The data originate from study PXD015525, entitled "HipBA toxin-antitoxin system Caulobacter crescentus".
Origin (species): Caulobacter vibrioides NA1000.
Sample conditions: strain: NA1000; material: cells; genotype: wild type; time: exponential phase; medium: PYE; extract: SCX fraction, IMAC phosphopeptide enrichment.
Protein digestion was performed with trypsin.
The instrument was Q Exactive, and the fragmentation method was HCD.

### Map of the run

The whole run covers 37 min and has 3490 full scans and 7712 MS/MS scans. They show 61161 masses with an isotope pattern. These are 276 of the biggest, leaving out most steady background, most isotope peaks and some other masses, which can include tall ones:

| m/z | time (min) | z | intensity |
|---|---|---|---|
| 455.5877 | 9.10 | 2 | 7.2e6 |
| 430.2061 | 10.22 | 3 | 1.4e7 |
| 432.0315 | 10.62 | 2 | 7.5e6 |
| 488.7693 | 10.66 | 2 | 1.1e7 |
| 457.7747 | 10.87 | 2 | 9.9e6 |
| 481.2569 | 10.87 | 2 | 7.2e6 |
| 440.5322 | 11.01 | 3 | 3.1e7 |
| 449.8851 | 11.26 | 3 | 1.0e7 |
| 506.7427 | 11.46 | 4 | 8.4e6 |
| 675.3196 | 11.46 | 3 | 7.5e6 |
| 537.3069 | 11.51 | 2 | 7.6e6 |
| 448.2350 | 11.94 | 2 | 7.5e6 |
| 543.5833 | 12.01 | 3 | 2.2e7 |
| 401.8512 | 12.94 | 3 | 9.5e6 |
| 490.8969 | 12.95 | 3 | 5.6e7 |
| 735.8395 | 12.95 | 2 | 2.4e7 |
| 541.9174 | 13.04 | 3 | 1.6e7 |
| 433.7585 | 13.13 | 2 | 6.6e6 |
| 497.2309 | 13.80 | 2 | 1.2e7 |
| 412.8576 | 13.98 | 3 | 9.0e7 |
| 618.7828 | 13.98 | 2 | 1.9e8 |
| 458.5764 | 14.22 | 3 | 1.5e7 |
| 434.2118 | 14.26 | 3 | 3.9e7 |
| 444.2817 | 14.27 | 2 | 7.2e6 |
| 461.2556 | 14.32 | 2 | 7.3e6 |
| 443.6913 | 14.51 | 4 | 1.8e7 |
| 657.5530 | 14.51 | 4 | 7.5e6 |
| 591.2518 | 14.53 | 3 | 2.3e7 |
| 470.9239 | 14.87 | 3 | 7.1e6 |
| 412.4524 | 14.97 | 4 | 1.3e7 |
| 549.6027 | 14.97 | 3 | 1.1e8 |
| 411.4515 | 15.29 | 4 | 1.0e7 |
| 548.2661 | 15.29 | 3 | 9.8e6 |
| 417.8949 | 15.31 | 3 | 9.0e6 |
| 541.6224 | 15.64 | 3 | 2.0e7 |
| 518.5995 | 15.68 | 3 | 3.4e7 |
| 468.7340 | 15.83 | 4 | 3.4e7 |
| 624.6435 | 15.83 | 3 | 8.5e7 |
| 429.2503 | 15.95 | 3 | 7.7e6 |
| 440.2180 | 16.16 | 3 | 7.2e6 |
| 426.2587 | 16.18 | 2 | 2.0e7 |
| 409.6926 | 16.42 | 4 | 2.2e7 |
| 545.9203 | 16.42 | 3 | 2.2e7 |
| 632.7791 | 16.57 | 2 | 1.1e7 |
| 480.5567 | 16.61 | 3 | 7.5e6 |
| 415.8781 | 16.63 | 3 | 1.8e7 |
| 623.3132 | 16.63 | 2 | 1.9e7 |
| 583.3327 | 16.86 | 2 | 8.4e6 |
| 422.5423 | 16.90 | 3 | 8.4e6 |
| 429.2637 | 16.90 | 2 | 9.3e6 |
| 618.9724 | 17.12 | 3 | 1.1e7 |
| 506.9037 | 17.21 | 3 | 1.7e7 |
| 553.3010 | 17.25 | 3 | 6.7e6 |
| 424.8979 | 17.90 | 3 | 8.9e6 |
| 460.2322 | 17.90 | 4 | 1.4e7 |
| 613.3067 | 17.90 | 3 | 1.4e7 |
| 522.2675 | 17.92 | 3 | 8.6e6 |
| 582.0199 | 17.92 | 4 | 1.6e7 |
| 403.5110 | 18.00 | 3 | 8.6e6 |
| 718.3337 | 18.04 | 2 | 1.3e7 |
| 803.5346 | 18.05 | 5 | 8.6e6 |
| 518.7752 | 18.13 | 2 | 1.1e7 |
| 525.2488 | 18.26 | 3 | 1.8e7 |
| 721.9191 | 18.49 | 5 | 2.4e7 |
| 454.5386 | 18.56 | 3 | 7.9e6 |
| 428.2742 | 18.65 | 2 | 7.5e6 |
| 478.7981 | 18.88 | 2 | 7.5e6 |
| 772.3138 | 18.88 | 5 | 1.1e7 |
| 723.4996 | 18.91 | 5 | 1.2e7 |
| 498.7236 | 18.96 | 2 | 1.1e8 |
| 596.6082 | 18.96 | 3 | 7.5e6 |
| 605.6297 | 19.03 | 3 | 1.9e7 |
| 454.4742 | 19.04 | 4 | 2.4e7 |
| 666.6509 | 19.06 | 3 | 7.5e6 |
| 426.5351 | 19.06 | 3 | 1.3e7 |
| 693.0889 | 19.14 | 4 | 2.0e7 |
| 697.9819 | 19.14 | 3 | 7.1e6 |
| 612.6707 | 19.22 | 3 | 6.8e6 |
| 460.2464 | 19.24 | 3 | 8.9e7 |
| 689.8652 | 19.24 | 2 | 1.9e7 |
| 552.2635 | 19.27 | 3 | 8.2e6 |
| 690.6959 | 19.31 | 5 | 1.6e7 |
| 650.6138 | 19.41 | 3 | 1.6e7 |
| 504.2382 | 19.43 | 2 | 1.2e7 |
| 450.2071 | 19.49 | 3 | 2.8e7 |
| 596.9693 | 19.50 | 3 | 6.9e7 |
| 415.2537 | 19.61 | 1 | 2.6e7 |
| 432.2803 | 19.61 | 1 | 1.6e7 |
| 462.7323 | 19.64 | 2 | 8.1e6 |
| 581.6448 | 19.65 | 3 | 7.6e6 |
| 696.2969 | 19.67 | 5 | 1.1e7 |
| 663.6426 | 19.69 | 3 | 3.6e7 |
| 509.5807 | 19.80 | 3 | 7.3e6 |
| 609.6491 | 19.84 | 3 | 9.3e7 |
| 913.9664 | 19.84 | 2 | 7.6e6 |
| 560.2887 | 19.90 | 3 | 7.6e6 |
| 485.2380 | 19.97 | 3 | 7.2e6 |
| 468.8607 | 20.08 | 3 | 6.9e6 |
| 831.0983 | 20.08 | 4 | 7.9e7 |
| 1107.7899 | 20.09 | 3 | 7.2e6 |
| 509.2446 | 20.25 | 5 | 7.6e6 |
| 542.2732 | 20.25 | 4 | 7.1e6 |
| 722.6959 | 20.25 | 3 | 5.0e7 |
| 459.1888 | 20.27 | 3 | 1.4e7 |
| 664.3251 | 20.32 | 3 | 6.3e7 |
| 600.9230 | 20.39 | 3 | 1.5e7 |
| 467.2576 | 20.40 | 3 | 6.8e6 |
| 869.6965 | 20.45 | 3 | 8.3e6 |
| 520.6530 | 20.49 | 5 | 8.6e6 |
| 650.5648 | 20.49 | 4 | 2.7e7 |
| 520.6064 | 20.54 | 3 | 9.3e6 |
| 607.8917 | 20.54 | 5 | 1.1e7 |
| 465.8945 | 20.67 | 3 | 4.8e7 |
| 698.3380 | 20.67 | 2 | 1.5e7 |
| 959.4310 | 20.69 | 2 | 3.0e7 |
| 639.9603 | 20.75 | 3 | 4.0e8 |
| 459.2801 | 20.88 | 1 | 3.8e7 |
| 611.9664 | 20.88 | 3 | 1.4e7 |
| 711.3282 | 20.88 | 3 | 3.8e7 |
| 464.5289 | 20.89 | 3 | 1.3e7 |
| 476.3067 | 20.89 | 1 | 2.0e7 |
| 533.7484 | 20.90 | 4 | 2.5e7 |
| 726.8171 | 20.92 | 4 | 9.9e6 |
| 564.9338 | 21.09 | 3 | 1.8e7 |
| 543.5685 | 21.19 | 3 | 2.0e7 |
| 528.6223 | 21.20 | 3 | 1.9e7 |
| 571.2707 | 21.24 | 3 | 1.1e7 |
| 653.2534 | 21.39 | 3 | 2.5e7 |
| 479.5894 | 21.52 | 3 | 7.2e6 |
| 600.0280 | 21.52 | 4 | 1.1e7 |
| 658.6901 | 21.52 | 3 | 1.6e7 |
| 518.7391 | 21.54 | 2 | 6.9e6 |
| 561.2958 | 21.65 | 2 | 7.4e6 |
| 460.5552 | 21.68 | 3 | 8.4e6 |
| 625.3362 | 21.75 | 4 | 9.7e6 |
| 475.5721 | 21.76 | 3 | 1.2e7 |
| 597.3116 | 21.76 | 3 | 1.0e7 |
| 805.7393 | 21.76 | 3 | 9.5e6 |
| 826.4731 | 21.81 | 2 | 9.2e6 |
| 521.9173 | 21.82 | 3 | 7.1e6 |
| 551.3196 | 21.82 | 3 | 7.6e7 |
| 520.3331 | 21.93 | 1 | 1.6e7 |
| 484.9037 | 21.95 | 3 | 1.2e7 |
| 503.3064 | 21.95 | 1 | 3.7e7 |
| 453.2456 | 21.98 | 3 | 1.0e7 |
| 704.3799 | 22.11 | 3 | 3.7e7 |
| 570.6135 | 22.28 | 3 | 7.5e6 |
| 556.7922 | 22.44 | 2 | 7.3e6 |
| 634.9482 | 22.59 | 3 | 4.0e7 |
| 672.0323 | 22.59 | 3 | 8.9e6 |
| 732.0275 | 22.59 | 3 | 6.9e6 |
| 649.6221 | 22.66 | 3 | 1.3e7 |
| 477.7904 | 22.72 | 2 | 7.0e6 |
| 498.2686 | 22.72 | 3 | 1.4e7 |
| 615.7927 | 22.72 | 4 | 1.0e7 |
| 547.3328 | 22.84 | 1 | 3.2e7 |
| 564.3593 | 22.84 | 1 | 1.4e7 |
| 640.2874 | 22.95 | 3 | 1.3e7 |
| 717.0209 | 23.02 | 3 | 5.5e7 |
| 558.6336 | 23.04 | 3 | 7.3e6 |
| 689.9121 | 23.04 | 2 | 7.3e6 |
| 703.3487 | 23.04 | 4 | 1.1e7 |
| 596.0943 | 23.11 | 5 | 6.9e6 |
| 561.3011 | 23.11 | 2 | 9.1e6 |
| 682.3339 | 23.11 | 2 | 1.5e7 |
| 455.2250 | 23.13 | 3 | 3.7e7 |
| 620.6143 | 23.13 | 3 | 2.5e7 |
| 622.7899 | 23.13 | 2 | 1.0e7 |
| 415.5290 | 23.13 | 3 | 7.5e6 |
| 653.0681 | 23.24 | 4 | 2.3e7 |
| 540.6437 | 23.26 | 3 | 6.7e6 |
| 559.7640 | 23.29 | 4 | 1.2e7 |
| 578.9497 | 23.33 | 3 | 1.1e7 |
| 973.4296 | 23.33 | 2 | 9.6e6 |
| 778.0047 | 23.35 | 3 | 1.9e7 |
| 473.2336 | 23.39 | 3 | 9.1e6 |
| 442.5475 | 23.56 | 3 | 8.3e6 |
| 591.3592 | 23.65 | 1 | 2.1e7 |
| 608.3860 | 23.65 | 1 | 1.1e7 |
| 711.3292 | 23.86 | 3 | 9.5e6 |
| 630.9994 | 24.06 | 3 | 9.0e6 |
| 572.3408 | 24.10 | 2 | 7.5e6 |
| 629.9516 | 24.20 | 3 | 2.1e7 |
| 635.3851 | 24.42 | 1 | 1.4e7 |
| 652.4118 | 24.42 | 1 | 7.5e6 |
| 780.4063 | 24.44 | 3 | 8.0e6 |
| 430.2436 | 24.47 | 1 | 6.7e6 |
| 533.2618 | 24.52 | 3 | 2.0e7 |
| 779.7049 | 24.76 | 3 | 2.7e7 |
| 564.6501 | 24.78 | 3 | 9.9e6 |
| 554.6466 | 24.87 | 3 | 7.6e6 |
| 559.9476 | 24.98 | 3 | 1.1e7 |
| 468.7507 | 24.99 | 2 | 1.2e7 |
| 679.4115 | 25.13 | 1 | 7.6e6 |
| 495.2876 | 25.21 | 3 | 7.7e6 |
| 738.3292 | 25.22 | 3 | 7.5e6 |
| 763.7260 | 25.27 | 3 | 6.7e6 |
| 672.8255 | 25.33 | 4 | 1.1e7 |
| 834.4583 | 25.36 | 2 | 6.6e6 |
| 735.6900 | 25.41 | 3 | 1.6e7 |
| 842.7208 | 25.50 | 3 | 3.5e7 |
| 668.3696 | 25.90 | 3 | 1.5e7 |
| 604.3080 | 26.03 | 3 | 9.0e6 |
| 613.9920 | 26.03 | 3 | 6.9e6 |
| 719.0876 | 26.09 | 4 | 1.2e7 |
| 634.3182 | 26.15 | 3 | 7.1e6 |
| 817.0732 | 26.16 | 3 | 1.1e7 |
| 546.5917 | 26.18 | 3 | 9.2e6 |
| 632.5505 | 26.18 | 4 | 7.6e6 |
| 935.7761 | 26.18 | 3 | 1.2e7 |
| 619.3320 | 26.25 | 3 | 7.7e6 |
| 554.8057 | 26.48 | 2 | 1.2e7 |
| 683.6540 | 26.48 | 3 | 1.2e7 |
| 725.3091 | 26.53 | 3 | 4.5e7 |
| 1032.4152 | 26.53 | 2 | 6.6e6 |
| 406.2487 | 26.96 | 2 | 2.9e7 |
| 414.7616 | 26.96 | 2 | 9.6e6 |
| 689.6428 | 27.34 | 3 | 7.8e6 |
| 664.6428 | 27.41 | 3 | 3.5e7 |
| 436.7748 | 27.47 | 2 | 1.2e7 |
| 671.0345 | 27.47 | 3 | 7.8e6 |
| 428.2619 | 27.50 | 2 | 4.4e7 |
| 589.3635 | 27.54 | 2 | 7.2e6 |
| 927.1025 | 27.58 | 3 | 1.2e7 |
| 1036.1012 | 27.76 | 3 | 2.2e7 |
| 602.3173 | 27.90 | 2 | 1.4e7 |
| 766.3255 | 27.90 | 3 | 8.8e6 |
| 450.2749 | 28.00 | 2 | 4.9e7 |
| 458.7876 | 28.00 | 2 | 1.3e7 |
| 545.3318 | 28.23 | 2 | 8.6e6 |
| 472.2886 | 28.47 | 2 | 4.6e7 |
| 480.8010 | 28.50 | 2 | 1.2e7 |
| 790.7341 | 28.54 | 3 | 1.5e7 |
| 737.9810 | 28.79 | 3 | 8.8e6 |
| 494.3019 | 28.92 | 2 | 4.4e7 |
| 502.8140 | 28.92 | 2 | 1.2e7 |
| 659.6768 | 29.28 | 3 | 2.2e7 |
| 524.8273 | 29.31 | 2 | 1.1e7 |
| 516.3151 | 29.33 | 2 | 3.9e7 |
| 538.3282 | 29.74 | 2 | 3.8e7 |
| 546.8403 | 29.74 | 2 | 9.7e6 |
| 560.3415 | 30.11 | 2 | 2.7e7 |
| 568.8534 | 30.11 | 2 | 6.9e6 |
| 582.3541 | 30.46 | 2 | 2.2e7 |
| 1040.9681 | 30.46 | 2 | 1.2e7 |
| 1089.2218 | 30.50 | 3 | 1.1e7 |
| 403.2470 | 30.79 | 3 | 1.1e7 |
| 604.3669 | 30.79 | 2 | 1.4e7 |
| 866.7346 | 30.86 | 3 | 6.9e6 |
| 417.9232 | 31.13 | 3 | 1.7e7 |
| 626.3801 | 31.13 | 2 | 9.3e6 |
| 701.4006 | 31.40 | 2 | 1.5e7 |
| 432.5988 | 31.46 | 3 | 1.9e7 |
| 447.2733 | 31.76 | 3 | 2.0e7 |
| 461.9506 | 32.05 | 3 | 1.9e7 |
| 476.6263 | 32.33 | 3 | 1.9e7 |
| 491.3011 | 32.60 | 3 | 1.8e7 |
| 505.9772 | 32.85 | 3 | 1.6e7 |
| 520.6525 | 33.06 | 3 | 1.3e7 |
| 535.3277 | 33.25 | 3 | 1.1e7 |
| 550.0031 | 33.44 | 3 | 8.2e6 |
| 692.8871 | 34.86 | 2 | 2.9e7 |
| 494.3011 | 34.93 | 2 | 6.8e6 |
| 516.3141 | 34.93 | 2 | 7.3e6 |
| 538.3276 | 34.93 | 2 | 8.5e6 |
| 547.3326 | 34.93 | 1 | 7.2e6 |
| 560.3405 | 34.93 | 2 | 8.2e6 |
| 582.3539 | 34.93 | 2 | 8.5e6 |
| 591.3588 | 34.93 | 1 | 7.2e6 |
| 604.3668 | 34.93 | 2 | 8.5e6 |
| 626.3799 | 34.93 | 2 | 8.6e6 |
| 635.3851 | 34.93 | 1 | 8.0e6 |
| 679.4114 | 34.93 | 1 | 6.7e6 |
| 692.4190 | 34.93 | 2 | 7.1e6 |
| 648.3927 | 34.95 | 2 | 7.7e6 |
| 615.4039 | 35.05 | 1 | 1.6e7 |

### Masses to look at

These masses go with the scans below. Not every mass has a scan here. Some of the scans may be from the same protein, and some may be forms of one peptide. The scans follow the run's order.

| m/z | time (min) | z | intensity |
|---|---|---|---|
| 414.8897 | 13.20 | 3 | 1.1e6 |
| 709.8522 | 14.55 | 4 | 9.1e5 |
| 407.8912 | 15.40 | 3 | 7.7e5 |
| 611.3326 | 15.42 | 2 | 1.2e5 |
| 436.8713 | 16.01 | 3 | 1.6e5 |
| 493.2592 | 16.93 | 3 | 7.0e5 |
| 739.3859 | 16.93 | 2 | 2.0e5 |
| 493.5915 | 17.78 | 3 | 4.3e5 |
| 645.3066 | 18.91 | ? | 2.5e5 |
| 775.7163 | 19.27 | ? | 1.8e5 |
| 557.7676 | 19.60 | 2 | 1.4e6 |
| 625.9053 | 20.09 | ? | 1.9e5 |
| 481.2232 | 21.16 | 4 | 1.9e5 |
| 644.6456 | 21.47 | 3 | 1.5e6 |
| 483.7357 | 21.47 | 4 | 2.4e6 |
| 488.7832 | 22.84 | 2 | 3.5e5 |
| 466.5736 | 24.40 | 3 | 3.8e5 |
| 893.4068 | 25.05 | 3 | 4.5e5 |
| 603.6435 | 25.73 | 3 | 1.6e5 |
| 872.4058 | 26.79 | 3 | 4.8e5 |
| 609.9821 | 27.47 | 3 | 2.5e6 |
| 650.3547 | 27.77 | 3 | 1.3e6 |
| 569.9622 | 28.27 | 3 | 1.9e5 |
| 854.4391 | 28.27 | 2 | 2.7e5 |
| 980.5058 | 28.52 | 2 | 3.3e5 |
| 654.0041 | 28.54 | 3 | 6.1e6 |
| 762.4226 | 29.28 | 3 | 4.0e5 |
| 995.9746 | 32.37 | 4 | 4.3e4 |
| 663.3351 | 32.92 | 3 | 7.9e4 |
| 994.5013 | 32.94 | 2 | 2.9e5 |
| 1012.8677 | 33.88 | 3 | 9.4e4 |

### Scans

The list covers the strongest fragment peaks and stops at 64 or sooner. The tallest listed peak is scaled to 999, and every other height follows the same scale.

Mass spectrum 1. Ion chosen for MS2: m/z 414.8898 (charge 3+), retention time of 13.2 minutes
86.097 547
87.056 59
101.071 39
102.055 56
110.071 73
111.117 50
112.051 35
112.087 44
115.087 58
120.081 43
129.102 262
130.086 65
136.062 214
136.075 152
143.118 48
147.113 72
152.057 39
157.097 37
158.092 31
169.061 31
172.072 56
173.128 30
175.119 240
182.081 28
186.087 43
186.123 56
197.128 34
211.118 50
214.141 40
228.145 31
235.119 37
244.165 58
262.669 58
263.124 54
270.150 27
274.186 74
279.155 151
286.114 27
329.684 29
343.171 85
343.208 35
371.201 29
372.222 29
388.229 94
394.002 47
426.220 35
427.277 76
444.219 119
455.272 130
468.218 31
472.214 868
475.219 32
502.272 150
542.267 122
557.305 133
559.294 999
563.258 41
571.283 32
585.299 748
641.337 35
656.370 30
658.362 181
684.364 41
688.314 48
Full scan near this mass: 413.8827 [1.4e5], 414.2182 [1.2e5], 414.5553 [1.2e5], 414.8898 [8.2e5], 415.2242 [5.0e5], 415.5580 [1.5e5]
What each peak is: {"y1": 175.119, "y2": 274.186, "y3": 388.229, "y4": 502.272, "y5": 559.294, "y6": 658.362, "y6^2": 329.684, "b2": 228.145, "b3": 343.171, "b4": 472.214, "b5": 585.299, "b6": 684.364, "b7^2": 371.201, "y1-NH3": 158.092, "y5-NH3": 542.267, "y6-NH3": 641.337, "b2-NH3": 211.118, "a4": 444.219, "a5": 557.305, "a6": 656.370, "internal-VG-CO": 129.102, "internal-VG": 157.097, "internal-GN": 172.072, "internal-GNN": 286.114, "imm. L/I": 86.097, "imm. N": 87.056, "imm. E": 102.055, "imm. R-NH3": 112.087}
Suggested sequence: ARDEIVGNNVR
Assignment confidence: 99%

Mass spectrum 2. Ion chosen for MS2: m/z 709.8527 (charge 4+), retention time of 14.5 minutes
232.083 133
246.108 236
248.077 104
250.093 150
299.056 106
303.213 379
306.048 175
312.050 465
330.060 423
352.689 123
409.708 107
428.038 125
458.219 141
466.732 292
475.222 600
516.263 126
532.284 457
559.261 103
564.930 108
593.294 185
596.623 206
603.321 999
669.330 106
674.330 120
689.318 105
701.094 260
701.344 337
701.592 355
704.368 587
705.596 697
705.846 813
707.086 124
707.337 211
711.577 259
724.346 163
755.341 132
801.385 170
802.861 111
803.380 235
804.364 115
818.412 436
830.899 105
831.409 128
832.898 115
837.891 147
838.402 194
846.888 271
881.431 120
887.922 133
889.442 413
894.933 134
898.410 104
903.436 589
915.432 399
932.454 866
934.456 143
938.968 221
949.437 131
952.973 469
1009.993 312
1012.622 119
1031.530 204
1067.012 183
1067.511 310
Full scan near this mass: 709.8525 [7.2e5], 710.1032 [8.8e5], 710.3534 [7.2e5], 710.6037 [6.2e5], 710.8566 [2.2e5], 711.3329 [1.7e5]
What each peak is: {"y10^2": 593.294, "b8": 801.385, "b9": 915.432, "b9-NH3": 898.410, "b11-H2O": 1067.511, "b16-H2O^2": 894.933}
Suggested sequence: SAVVPAM[Oxidation]ENVALWHERDISHSSVER with an M+1 precursor
Assignment confidence: 30%
Lower-ranked matches: none of these - 70%

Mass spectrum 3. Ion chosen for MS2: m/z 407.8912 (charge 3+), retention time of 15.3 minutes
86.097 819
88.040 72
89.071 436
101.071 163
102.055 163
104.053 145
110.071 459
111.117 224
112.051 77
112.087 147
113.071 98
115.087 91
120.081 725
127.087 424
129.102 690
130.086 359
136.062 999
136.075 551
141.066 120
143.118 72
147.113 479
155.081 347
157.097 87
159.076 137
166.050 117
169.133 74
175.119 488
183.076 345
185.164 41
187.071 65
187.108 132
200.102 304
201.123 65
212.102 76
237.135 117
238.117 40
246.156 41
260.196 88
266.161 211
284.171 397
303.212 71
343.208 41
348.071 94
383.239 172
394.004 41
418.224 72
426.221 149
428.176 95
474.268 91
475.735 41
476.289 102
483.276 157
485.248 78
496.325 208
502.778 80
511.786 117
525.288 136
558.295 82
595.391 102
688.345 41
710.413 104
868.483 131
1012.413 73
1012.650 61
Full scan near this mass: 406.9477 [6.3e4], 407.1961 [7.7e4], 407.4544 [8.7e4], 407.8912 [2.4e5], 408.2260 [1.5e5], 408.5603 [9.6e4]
What each peak is: {"y1": 147.113, "y2": 284.171, "y3": 383.239, "y4": 496.325, "y5": 595.391, "y6": 710.413, "y8": 868.483, "y9^2": 483.276, "y10^2": 511.786, "b2": 200.102, "y1-H2O": 129.102, "y1-NH3": 130.086, "y2-H2O": 266.161, "y9-H2O^2": 474.268, "y10-H2O^2": 502.778, "b2-NH3": 183.076, "internal-GPG": 212.102, "imm. L/I": 86.097, "imm. D": 88.040, "imm. Q": 101.071, "imm. H": 110.071}
Suggested sequence: AQGPGTDVLVHK
Assignment confidence: 99%

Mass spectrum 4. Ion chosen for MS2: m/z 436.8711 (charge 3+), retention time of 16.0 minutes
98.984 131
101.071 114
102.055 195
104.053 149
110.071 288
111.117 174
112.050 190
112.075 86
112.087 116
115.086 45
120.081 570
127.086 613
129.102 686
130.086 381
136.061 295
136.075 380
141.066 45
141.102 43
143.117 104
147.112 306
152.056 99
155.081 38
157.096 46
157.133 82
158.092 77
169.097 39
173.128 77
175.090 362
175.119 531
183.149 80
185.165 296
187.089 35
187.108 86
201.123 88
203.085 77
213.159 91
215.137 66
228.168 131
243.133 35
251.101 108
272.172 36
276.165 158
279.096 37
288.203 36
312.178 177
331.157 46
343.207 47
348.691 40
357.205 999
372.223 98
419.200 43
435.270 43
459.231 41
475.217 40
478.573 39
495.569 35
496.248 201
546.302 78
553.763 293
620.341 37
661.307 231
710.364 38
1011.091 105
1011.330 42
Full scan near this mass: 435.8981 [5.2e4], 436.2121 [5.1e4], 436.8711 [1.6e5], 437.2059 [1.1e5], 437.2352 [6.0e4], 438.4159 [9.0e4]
What each peak is: {"y1": 175.119, "y6^2": 357.205, "y8^2": 496.248, "y9^2": 553.763, "b2": 203.085, "y1-NH3": 158.092, "y6-NH3^2": 348.691, "a2": 175.090, "imm. M": 104.053, "imm. R-NH3": 112.087, "imm. Y": 136.075}
Suggested sequence: AMDYDPAVRDR
Assignment confidence: 90%

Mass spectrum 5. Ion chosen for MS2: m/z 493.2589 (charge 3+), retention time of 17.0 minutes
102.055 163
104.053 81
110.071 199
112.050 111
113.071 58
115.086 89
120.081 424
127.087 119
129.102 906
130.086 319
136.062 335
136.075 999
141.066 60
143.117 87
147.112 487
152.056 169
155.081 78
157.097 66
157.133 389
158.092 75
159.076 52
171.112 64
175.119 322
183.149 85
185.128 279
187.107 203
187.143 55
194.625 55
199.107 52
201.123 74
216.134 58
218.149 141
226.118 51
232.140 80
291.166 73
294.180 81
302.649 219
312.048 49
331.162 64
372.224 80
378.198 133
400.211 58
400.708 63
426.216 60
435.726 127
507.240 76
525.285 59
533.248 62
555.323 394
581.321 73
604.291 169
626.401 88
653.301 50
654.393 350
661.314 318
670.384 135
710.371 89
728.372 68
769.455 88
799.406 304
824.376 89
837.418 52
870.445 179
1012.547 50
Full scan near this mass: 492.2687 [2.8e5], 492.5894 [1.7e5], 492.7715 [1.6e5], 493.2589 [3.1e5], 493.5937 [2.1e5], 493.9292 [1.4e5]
What each peak is: {"y1": 147.112, "y3": 291.166, "y4": 378.198, "y5": 507.240, "y6": 604.291, "y6^2": 302.649, "y7": 661.314, "y7^2": 331.162, "y8": 824.376, "b5": 555.323, "b6": 654.393, "y1-H2O": 129.102, "y1-NH3": 130.086, "y2-NH3": 187.107, "a6": 626.401, "imm. E": 102.055, "imm. Y": 136.075}
Suggested sequence: GRIVEVYGPESSGK
Assignment confidence: 99%

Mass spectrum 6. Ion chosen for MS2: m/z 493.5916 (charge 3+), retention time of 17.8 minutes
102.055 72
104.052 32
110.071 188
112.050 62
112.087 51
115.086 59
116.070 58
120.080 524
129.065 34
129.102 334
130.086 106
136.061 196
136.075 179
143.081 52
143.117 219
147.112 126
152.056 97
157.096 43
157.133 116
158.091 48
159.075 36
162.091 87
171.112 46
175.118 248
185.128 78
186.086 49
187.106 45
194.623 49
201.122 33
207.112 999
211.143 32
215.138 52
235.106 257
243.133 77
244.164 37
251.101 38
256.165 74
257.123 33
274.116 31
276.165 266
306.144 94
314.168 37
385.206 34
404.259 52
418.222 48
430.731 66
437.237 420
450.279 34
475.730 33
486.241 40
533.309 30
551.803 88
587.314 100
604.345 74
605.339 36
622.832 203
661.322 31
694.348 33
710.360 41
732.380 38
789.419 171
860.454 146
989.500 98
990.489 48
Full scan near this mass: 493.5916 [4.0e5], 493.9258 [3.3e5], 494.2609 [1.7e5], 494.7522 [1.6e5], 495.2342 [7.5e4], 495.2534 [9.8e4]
What each peak is: {"y1": 147.112, "y3": 404.259, "y4": 533.309, "y5": 604.345, "y7": 789.419, "y8": 860.454, "y8^2": 430.731, "y9": 989.500, "y10^2": 551.803, "y11^2": 587.314, "y12^2": 622.832, "b2": 235.106, "b3": 306.144, "y1-H2O": 129.102, "y1-NH3": 130.086, "y9-H2O^2": 486.241, "a2": 207.112, "internal-AA-CO": 115.086, "internal-AG": 129.065, "internal-AA": 143.081, "internal-AI-CO": 157.133, "internal-GQ-CO": 158.091, "internal-AI": 185.128, "internal-GQ": 186.086, "internal-IE-CO": 215.138, "internal-IE": 243.133, "internal-AAI": 256.165, "internal-AGQ": 257.123, "internal-AIE": 314.168, "internal-AAIE": 385.206, "imm. E": 102.055, "imm. R-NH3": 112.087, "imm. F": 120.080}
Suggested sequence: SFAAIEAGQAETRK
Assignment confidence: 99%

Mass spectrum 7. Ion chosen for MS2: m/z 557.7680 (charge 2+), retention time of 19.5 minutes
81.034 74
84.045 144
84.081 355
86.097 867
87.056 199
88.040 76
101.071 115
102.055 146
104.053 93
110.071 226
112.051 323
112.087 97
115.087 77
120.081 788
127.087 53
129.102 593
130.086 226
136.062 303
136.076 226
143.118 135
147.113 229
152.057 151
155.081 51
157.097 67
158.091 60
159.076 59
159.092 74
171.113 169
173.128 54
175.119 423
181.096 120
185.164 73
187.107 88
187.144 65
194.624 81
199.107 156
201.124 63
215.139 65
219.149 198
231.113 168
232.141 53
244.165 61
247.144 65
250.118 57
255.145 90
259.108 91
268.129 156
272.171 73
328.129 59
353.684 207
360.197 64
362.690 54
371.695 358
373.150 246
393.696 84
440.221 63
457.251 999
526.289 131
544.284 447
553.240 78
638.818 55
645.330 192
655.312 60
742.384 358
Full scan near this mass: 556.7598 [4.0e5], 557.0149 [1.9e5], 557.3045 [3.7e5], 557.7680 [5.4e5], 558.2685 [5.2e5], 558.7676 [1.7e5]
What each peak is: {"y1": 175.119, "y3": 360.197, "y4": 457.251, "y5": 544.284, "y6": 645.330, "y7": 742.384, "y7^2": 371.695, "b2": 259.108, "b3": 373.150, "y1-NH3": 158.091, "y4-NH3": 440.221, "y7-H2O^2": 362.690, "b5-H2O": 553.240, "a1": 84.045, "a2": 231.113, "imm. N": 87.056, "imm. Q": 101.071, "imm. R-NH3": 112.087, "imm. F": 120.081}
Suggested sequence: [Gln->pyro-Glu]-QFNPTSPGQR
Assignment confidence: 99%

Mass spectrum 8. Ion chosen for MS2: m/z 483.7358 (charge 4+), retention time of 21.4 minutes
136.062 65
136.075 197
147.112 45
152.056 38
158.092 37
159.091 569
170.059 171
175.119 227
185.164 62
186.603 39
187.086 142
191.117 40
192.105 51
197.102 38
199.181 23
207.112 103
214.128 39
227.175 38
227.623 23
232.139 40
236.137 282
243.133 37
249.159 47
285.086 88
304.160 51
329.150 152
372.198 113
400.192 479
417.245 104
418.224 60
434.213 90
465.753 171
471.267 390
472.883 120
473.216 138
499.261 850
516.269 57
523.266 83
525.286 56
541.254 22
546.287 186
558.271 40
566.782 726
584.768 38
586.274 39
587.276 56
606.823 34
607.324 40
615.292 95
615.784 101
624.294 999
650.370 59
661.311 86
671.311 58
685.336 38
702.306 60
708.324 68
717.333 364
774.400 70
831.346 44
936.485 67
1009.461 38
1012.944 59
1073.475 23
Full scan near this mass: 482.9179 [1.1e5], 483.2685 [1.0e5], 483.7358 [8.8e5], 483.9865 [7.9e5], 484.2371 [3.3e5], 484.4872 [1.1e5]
What each peak is: {"y1": 175.119, "y2": 304.160, "y3": 417.245, "y4": 546.287, "y5": 661.311, "y6": 774.400, "y7^2": 465.753, "y8^2": 523.266, "y9^2": 566.782, "y10^2": 624.294, "y11^2": 717.333, "b2": 214.128, "b4": 400.192, "b5": 499.261, "b6": 685.336, "y1-NH3": 158.092, "y9-NH3^2": 558.271, "y10-H2O^2": 615.292, "y10-NH3^2": 615.784, "y11-H2O^2": 708.324, "b2-NH3": 197.102, "a4": 372.198, "a5": 471.267, "internal-EI": 243.133, "imm. W": 159.091}
Suggested sequence: GRDAVWDSDRIDEIER
Assignment confidence: 99%

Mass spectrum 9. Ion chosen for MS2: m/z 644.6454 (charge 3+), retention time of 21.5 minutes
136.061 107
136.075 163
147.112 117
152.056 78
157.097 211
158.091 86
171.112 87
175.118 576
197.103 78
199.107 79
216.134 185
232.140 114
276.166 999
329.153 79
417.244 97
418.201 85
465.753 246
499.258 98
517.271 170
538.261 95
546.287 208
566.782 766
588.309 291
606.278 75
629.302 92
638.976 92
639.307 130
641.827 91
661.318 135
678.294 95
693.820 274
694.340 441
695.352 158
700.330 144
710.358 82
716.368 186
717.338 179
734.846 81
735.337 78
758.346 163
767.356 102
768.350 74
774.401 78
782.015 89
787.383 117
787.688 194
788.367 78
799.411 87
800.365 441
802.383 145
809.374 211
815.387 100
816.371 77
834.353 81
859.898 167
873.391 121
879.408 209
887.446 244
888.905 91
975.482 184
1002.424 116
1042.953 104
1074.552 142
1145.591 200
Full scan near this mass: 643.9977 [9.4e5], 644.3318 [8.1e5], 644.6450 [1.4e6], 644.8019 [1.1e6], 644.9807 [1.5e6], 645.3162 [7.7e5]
Same neutral mass as scan 8, in a different charge state and at about the same time. Recurring here: that scan's y1, y3, y4, y5, y6, y7^2, y9^2 and y11^2.
What each peak is: {"y1": 175.118, "y3": 417.244, "y4": 546.287, "y5": 661.318, "y6": 774.401, "y7^2": 465.753, "y9^2": 566.782, "y11^2": 717.338, "y13^2": 802.383, "y14^2": 859.898, "b3": 329.153, "b5": 499.258, "b7": 800.365, "b9": 1002.424, "b12^2": 693.820, "b13^2": 758.346, "b15^2": 879.408, "y1-NH3": 158.091, "b2-NH3": 197.103, "prec-NH3^3": 638.976, "prec-NH3^3 M+1": 639.307}
Suggested sequence: GRDAVWDSDRIDEIER
Assignment confidence: 99%

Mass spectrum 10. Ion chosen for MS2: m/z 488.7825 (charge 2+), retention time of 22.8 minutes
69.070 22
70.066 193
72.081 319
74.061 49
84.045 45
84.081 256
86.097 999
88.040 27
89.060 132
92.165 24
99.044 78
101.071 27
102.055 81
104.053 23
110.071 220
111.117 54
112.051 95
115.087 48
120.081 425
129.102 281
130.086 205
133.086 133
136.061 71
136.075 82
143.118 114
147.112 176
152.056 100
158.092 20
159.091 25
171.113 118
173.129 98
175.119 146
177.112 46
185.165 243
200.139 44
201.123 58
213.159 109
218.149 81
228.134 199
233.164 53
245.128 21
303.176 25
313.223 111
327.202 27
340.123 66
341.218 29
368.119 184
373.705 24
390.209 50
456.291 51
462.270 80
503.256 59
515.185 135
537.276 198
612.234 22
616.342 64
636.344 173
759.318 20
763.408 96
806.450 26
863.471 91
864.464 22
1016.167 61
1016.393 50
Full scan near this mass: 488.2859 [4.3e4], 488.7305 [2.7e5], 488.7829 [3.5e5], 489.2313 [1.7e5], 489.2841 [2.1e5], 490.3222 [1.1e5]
What each peak is: {"y1": 175.119, "y2": 303.176, "y3": 390.209, "y4": 537.276, "y5": 636.344, "y7": 806.450, "y8": 863.471, "b2": 171.113, "b3": 228.134, "b4": 341.218, "y1-NH3": 158.092, "a2": 143.118, "a3": 200.139, "a4": 313.223, "internal-LV-CO": 185.165, "internal-LV": 213.159, "internal-GGLV": 327.202, "imm. V": 72.081, "imm. Q-NH3": 84.045, "imm. L/I": 86.097, "imm. Q": 101.071, "imm. F": 120.081}
Suggested sequence: LGGLVFSQR
Assignment confidence: 99%

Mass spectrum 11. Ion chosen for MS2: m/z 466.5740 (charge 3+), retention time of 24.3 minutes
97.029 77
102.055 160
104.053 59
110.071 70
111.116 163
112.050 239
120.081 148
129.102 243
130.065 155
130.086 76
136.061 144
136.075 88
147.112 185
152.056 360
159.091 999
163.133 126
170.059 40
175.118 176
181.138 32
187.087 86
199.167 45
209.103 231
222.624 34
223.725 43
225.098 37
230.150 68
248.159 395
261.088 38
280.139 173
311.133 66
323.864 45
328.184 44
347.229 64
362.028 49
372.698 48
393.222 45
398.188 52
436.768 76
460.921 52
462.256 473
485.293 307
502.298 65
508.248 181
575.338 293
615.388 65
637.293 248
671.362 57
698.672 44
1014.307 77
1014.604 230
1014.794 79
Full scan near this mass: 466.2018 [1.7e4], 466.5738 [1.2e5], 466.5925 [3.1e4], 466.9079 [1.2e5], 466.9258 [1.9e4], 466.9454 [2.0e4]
What each peak is: {"y1": 147.112, "y2": 248.159, "y3": 347.229, "y4": 462.256, "y5": 575.338, "b2": 209.103, "b3": 280.139, "b4": 393.222, "b5": 508.248, "b6": 637.293, "y1-H2O": 129.102, "y1-NH3": 130.086, "y2-H2O": 230.150, "y4-H2O^2": 222.624, "y6-NH3^2": 372.698, "internal-IDV": 328.184, "imm. E": 102.055, "imm. H": 110.071, "imm. W": 159.091}
Suggested sequence: AHALDEWIDVTK
Assignment confidence: 99%

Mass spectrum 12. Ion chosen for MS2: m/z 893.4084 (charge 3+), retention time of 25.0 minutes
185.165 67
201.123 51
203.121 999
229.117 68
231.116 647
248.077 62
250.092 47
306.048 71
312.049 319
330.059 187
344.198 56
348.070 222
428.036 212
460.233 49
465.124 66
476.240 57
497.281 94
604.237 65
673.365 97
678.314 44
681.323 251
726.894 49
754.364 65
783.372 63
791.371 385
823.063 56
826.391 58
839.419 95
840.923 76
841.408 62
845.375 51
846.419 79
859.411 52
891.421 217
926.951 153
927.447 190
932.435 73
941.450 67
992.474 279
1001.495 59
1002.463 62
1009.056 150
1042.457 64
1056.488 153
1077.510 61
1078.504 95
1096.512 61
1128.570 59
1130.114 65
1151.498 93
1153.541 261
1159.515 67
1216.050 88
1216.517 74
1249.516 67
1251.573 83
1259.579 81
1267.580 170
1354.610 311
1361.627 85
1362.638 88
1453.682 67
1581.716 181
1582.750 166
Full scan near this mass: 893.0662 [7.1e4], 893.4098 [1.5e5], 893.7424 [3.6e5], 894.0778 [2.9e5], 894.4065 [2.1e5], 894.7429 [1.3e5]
What each peak is: {"y6": 673.365, "y8": 941.450, "y9": 1056.488, "y10": 1153.541, "y11": 1267.580, "y12": 1354.610, "y13": 1453.682, "y15": 1581.716, "y15^2": 791.371, "y17^2": 891.421, "y18^2": 926.951, "y22-NH3^2": 1151.498, "y18^2 M+1": 927.447}
Suggested sequence: M[Oxidation]VLDTCM[Oxidation]ATVGAVSNPDHMNQNLGK
Assignment confidence: 90%

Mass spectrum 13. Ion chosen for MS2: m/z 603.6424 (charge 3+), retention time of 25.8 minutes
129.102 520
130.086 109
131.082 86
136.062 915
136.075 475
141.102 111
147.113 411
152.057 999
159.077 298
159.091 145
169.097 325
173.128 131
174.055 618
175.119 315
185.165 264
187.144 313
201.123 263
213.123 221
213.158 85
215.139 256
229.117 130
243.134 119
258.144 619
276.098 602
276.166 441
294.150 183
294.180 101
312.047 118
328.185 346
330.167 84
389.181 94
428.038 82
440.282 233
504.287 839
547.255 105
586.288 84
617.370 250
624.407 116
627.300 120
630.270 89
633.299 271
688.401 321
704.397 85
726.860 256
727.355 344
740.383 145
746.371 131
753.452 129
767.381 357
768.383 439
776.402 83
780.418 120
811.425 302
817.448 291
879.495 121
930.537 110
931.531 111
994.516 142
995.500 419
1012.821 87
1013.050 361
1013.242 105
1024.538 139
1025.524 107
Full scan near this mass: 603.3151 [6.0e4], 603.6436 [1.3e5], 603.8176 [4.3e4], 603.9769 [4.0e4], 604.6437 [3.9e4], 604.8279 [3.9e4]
What each peak is: {"y1": 175.119, "y4": 627.300, "y5": 740.383, "y6": 811.425, "y8": 1024.538, "y12^2": 726.860, "y13^2": 776.402, "b2": 159.077, "b3": 258.144, "b8-H2O": 767.381, "a2": 131.082, "imm. W": 159.091, "y12^2 M+1": 727.355}
Suggested sequence: SAVVPAMENVALWHER
Assignment confidence: 99%

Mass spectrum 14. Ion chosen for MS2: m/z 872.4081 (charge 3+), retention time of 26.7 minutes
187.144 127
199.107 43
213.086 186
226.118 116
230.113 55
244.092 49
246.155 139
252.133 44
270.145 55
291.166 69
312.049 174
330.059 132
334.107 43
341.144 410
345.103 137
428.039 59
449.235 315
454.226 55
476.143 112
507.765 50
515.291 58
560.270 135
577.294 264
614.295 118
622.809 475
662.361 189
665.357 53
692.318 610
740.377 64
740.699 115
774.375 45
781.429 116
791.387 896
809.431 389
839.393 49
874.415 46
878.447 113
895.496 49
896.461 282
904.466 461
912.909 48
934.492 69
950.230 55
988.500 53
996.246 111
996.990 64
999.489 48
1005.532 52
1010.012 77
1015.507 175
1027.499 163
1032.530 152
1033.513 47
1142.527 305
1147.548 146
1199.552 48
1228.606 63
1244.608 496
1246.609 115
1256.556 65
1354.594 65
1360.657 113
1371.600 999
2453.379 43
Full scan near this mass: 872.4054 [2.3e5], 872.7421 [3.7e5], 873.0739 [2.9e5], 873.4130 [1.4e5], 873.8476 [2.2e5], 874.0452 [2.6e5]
What each peak is: {"y3": 291.166, "y5": 449.235, "y6": 577.294, "y7": 692.318, "y8": 791.387, "y9": 904.466, "y10": 1032.530, "y11": 1147.548, "y12": 1244.608, "y12^2": 622.809, "b5": 515.291, "b6": 662.361, "b7": 809.431, "b8": 896.461, "b9": 1027.499, "b10": 1142.527, "b11": 1199.552, "b12": 1256.556, "b13": 1371.600, "b17^2": 912.909, "y6-NH3": 560.270, "y10-NH3": 1015.507, "y10-H2O^2": 507.765, "y12-NH3^2": 614.295, "b8-H2O": 878.447, "a7": 781.429, "internal-DP": 213.086, "internal-DQ": 244.092, "internal-SMD": 334.107, "internal-PDQ": 341.144, "internal-DGGD": 345.103, "internal-PDQI": 454.226}
Suggested sequence: GRITSFFSMDGGDPDQIVDQGTGSK
Assignment confidence: 99%

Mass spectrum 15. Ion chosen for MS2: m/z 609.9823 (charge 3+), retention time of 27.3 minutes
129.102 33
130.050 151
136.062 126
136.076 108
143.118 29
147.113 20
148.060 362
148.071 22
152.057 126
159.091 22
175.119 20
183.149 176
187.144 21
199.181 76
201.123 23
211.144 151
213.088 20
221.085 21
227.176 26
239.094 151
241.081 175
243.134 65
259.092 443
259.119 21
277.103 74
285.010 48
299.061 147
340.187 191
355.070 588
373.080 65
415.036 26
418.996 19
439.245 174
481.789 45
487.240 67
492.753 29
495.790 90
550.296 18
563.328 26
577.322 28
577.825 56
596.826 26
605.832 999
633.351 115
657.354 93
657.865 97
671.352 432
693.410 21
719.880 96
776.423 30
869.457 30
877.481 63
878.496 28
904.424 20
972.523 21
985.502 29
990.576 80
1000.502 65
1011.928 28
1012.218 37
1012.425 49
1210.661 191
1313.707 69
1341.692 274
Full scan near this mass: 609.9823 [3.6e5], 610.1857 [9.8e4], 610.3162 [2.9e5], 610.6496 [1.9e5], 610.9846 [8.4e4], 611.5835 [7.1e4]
What each peak is: {"y1": 148.060, "y2": 277.103, "y4": 487.240, "b2": 227.176, "b7": 877.481, "b7^2": 439.245, "b8": 990.576, "b8^2": 495.790, "b9^2": 577.322, "b10": 1210.661, "b10^2": 605.832, "b11": 1341.692, "b11^2": 671.352, "b12^2": 719.880, "b13^2": 776.423, "y1-H2O": 130.050, "y2-H2O": 259.092, "b10-H2O^2": 596.826, "a2": 199.181, "a11": 1313.707, "internal-PL-CO": 183.149, "internal-PL": 211.144, "internal-LE": 243.134, "internal-PLE": 340.187, "imm. Y": 136.076}
Suggested sequence: LIDHRLELYGMPLEE
Assignment confidence: 99%

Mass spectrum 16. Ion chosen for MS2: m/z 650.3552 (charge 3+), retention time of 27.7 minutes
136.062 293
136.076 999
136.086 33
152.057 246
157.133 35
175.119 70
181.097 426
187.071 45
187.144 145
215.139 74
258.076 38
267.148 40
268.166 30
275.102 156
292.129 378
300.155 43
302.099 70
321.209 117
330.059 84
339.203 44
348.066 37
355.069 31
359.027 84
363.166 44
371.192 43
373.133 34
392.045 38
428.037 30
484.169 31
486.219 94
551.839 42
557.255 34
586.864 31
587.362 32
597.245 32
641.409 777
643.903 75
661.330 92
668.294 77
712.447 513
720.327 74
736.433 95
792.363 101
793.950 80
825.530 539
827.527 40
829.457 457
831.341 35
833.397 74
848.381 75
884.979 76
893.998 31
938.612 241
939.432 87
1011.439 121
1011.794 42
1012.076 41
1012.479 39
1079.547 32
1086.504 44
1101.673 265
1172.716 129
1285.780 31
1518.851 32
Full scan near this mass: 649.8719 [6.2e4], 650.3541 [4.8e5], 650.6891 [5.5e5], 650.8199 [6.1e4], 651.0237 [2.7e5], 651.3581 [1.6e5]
What each peak is: {"y5": 641.409, "y5^2": 321.209, "y6": 712.447, "y7": 825.530, "y8": 938.612, "y9": 1101.673, "y10": 1172.716, "y10^2": 586.864, "y13^2": 736.433, "y14^2": 793.950, "y15^2": 829.457, "b2": 292.129, "b3": 363.166, "b8": 848.381, "b9": 1011.439, "y16-NH3^2": 884.979, "b2-NH3": 275.102, "b8-NH3": 831.341, "internal-AD": 187.071, "internal-GEL": 300.155, "internal-DGE": 302.099, "internal-GELA": 371.192, "internal-ADGE": 373.133, "imm. Y": 136.076, "y10^2 M+1": 587.362}
Suggested sequence: YQADGELAYILAPQRLK
Assignment confidence: 99%

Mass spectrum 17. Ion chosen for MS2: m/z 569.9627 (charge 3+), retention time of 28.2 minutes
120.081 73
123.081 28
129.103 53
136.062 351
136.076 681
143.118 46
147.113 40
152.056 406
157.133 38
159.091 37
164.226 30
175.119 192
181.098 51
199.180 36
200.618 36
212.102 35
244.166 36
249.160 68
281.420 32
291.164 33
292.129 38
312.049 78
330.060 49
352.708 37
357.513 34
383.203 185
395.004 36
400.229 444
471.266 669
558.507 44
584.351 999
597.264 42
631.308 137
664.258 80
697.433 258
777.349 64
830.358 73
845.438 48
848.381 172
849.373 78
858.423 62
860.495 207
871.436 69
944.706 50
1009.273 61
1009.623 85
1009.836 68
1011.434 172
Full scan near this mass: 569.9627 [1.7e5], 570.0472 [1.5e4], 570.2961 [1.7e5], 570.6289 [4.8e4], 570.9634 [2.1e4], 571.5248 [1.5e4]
Compared with scan 16, this peptide measures about 241.18 Da lighter. Recurring here: scan 16's b2, b8 and b9. Shifted by that mass, divided by the ion's charge: scan 16's y5 to 400.229 (y3 here), y5^2 to 200.618 (y3^2 here), y6 to 471.266 (y4 here), y7 to 584.351 (y5 here), y8 to 697.433 (y6 here).
What each peak is: {"y1": 175.119, "y3": 400.229, "y3^2": 200.618, "y4": 471.266, "y5": 584.351, "y6": 697.433, "y7": 860.495, "b2": 292.129, "b6": 664.258, "b8": 848.381, "b9": 1011.434, "y3-NH3": 383.203, "b8-H2O": 830.358, "imm. Y": 136.076}
Suggested sequence: YQADGELAYILAPQR
Assignment confidence: 99%

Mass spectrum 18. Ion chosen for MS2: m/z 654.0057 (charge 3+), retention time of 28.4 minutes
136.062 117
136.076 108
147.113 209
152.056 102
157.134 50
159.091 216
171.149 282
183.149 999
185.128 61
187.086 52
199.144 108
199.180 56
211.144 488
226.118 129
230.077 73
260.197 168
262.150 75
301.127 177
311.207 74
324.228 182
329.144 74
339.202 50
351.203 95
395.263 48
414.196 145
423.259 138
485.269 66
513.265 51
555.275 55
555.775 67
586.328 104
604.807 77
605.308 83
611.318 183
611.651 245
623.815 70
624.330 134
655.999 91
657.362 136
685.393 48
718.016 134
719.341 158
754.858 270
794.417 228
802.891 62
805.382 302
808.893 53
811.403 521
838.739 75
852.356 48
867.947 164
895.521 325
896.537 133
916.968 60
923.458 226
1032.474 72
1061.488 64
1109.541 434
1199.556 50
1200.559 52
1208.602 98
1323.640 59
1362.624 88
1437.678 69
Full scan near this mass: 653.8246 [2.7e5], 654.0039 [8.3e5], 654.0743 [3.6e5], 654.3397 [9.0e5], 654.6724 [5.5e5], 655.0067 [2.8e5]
What each peak is: {"y1": 147.113, "y2": 260.197, "y3": 423.259, "y4": 586.328, "y5": 657.362, "y6": 794.417, "y7": 923.458, "y8": 1109.541, "y8^2": 555.275, "y9": 1208.602, "y9^2": 604.807, "y10": 1323.640, "y11": 1437.678, "y11^2": 719.341, "y12^2": 754.858, "y13^2": 811.403, "y14^2": 867.947, "y15^3": 611.318, "b3": 226.118, "b4": 339.202, "y13-NH3^2": 802.891, "a4": 311.207, "internal-PIL": 324.228, "internal-NDV": 329.144, "internal-APIL": 395.263, "internal-LAND": 414.196, "internal-PILAND": 624.330, "imm. Y": 136.076, "imm. W": 159.091, "y8^2 M+1": 555.775, "y9^2 M+1": 605.308, "y15^3 M+1": 611.651}
Suggested sequence: GAPILANDVWEHAYYLK
Assignment confidence: 99%

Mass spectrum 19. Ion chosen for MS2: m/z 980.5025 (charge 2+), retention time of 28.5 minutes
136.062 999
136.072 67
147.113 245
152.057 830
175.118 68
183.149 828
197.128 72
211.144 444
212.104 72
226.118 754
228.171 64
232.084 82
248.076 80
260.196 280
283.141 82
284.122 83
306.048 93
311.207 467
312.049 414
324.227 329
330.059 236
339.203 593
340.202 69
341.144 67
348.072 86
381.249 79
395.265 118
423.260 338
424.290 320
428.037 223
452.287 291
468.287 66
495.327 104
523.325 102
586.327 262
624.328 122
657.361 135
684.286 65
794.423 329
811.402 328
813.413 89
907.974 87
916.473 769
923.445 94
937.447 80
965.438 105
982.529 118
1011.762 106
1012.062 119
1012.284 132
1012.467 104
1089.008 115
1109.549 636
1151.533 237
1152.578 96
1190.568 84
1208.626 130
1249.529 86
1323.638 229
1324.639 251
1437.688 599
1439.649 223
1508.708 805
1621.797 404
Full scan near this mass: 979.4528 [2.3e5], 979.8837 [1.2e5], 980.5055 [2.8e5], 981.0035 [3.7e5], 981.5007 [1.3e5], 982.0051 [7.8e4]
The same neutral mass as scan 18, at another charge and at about the same time. The peaks in common include that scan's y4, y5, y6, y8, y9, y10, y11 and y13^2.
What each peak is: {"y1": 147.113, "y2": 260.196, "y3": 423.260, "y4": 586.327, "y5": 657.361, "y6": 794.423, "y8": 1109.549, "y9": 1208.626, "y10": 1323.638, "y11": 1437.688, "y12": 1508.708, "y13": 1621.797, "y13^2": 811.402, "y15^2": 916.473, "b3": 226.118, "b4": 339.203, "b5": 452.287, "b6": 523.325, "y15-NH3^2": 907.974, "a4": 311.207, "a5": 424.290, "a6": 495.327, "internal-PI-CO": 183.149, "internal-PI": 211.144, "internal-PIL": 324.227, "internal-APIL": 395.265, "y10 M+1": 1324.639}
Suggested sequence: GAPILANDVWEHAYYLK
Assignment confidence: 99%

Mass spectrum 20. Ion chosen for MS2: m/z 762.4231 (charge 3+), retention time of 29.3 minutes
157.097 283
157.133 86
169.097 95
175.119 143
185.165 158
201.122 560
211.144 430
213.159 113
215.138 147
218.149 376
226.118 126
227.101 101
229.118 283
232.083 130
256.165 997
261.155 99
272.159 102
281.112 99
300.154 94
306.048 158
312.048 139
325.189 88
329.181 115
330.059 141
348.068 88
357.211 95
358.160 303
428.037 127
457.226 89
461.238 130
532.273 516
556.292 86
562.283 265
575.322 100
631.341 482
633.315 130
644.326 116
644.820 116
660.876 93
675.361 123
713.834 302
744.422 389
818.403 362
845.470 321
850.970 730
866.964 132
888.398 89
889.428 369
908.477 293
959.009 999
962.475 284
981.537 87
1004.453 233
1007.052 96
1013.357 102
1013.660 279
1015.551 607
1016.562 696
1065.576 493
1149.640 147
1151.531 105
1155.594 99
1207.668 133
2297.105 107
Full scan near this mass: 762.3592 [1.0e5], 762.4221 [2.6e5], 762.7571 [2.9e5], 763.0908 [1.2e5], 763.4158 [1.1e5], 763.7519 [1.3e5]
What each peak is: {"y2": 218.149, "y4": 461.238, "y5": 532.273, "y6": 631.341, "y7": 744.422, "y8": 845.470, "y16^2": 850.970, "y17^2": 908.477, "y18^2": 959.009, "y19^2": 1015.551, "b2": 157.097, "b3": 256.165, "y2-NH3": 201.122, "internal-VI-CO": 185.165, "internal-PL": 211.144, "internal-VI": 213.159, "internal-IT": 215.138, "internal-LAD": 300.154}
Suggested sequence: GVVITDVRPLADGFTIVAQDAK
Assignment confidence: 99%

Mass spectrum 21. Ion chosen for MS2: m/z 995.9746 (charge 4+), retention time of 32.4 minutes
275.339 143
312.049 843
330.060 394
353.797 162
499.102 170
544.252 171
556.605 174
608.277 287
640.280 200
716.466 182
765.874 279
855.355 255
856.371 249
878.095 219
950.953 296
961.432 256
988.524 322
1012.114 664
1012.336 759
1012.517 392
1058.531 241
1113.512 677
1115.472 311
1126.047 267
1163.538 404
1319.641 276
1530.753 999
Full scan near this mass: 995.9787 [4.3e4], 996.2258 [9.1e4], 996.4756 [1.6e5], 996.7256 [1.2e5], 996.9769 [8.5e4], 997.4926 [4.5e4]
What each peak is: {"y9": 1058.531, "y13": 1530.753, "y13^2": 765.874, "y20^2": 1163.538, "b7": 640.280, "b10": 855.355, "b12": 1115.472, "y16-NH3^2": 950.953}
Suggested sequence: FTYGGGGSGAPYVLSQLTGSYQQMPDFLDTQHSIETK
Assignment confidence: 60%
Lower-ranked matches: none of these - 40%

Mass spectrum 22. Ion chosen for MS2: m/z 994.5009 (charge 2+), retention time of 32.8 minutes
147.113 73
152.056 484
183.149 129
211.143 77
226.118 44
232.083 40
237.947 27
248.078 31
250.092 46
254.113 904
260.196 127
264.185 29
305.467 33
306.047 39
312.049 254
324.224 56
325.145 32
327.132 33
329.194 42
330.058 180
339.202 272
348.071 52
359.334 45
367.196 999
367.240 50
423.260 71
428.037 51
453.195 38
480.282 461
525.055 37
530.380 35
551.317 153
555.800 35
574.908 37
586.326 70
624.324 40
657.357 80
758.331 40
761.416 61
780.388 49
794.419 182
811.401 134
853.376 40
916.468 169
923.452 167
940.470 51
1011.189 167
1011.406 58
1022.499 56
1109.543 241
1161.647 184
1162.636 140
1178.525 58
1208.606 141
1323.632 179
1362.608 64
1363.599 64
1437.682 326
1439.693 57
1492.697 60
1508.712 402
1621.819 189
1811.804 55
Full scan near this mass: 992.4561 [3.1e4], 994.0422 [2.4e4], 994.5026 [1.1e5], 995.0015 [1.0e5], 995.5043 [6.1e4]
Against scan 18, the neutral mass is about 27.99 Da heavier. Shared peaks include that scan's y5, y6, y7, y8, y9, y10, y11 and y13^2. Shifted by that mass: that scan's b3 to 254.113, b4 to 367.196.
What each peak is: {"y1": 147.113, "y2": 260.196, "y3": 423.260, "y4": 586.326, "y5": 657.357, "y6": 794.419, "y7": 923.452, "y8": 1109.543, "y9": 1208.606, "y10": 1323.632, "y11": 1437.682, "y12": 1508.712, "y13^2": 811.401, "y15^2": 916.468, "b3": 254.113, "b4": 367.196, "b5": 480.282, "b6": 551.317, "b8": 780.388, "a3": 226.118, "a4": 339.202, "internal-PI-CO": 183.149, "internal-PI": 211.143, "internal-YY": 327.132}
Suggested sequence: [Formyl]-GAPILANDVWEHAYYLK
Assignment confidence: 90%

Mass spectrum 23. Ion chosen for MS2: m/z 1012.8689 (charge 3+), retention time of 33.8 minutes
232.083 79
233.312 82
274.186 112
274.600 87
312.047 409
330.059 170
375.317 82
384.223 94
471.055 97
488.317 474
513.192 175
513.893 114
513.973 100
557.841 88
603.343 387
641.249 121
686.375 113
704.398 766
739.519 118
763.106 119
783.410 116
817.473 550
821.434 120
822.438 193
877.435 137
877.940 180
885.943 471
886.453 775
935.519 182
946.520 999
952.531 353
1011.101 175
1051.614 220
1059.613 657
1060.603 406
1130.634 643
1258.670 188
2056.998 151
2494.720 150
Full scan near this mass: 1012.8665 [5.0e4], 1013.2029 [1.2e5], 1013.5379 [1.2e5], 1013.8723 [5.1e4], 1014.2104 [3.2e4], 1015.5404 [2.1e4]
What each peak is: {"y2": 274.186, "y4": 488.317, "y5": 603.343, "y6": 704.398, "y7": 817.473, "y8": 946.520, "y9": 1059.613, "y10": 1130.634, "y16^2": 885.943, "b4": 384.223, "b9": 952.531, "b10": 1051.614, "y6-H2O": 686.375, "y16-NH3^2": 877.435, "b8-NH3": 822.438, "b9-NH3": 935.519, "internal-PDNGE": 513.192, "internal-PDNGEQ": 641.249, "y16-NH3^2 M+1": 877.940}
Suggested sequence: LGVNLDNLLVSQPDNGEQALEITDTLVR
Assignment confidence: 90%

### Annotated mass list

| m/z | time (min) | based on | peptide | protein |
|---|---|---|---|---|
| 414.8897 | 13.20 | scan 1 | ARDEIVGNNVR | recA |
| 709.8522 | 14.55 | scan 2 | SAVVPAM[Oxidation]ENVALWHERDISHSSVER with an M+1 precursor (only a guess) | Adenylosuccinate lyase (A0A0H3CCG5), if the peptide is right |
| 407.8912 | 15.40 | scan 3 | AQGPGTDVLVHK | ompW |
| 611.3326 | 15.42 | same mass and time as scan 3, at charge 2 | AQGPGTDVLVHK | ompW |
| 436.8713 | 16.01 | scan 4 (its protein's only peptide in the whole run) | AMDYDPAVRDR | AtzE family amidohydrolase (A0A0H3CAH9) (rests on one peptide) |
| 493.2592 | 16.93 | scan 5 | GRIVEVYGPESSGK | recA |
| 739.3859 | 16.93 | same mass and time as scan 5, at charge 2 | GRIVEVYGPESSGK | recA |
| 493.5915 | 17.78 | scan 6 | SFAAIEAGQAETRK | Conserved hypothetical cytosolic protein (A0A0H3C6K4) |
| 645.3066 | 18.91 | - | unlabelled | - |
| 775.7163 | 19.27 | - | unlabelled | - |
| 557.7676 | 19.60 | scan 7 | [Gln->pyro-Glu]-QFNPTSPGQR | rplB |
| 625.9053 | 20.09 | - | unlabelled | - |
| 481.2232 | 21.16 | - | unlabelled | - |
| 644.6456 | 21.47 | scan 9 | GRDAVWDSDRIDEIER | Adenylosuccinate lyase (A0A0H3CCG5) |
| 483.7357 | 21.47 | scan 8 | GRDAVWDSDRIDEIER | Adenylosuccinate lyase (A0A0H3CCG5) |
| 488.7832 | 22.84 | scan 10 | LGGLVFSQR | Adenylosuccinate lyase (A0A0H3CCG5) |
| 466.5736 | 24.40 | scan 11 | AHALDEWIDVTK | Aminoacyl-histidine dipeptidase (A0A0H3CE08) |
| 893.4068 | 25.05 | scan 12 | M[Oxidation]VLDTCM[Oxidation]ATVGAVSNPDHMNQNLGK | rplB |
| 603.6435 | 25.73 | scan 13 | SAVVPAMENVALWHER | Adenylosuccinate lyase (A0A0H3CCG5) |
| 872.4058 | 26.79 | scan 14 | GRITSFFSMDGGDPDQIVDQGTGSK | Aminoacyl-histidine dipeptidase (A0A0H3CE08) |
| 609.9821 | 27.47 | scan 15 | LIDHRLELYGMPLEE | fur |
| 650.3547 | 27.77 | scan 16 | YQADGELAYILAPQRLK | rplB |
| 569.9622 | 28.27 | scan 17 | YQADGELAYILAPQR | rplB |
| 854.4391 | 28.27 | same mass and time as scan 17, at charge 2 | YQADGELAYILAPQR | rplB |
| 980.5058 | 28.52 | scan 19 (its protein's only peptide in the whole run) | GAPILANDVWEHAYYLK | Superoxide dismutase (A0A0H3C8Y7) (rests on one peptide) |
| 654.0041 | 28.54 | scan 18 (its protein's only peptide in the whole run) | GAPILANDVWEHAYYLK | Superoxide dismutase (A0A0H3C8Y7) (rests on one peptide) |
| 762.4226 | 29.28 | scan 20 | GVVITDVRPLADGFTIVAQDAK | Outer-membrane lipoproteins carrier protein (A0A0H3CEG1) |
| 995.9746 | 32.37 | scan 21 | FTYGGGGSGAPYVLSQLTGSYQQMPDFLDTQHSIETK (uncertain) | Conserved hypothetical cytosolic protein (A0A0H3C6K4), if the peptide is right |
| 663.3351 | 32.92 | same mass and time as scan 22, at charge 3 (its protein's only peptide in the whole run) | [Formyl]-GAPILANDVWEHAYYLK | Superoxide dismutase (A0A0H3C8Y7) (rests on one peptide) |
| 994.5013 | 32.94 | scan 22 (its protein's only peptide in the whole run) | [Formyl]-GAPILANDVWEHAYYLK | Superoxide dismutase (A0A0H3C8Y7) (rests on one peptide) |
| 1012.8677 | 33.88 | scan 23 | LGVNLDNLLVSQPDNGEQALEITDTLVR | recA |

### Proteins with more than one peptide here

- Scans 1, 5 and 23: 3 peptides of Protein RecA (recA, B8H3I7). These scans cover residues 70-83, 118-145 and 244-254 of its 356 residues.
- Scans 7, 12, 16 and 17: 4 peptides of Large ribosomal subunit protein uL2 (rplB, B8H4D7). These scans cover residues 5-14, 95-111 and 183-207 of its 279 residues.
- Scans 8, 9, 10 and 13: 3 peptides of Adenylosuccinate lyase (CCNA_02572, A0A0H3CCG5). These scans cover residues 52-67, 289-304 and 351-359 of its 436 residues. Scan 2 may belong here too.
- Scans 11 and 14: 2 peptides of Aminoacyl-histidine dipeptidase (CCNA_03127, A0A0H3CE08). These scans cover residues 202-226 and 400-411 of its 432 residues.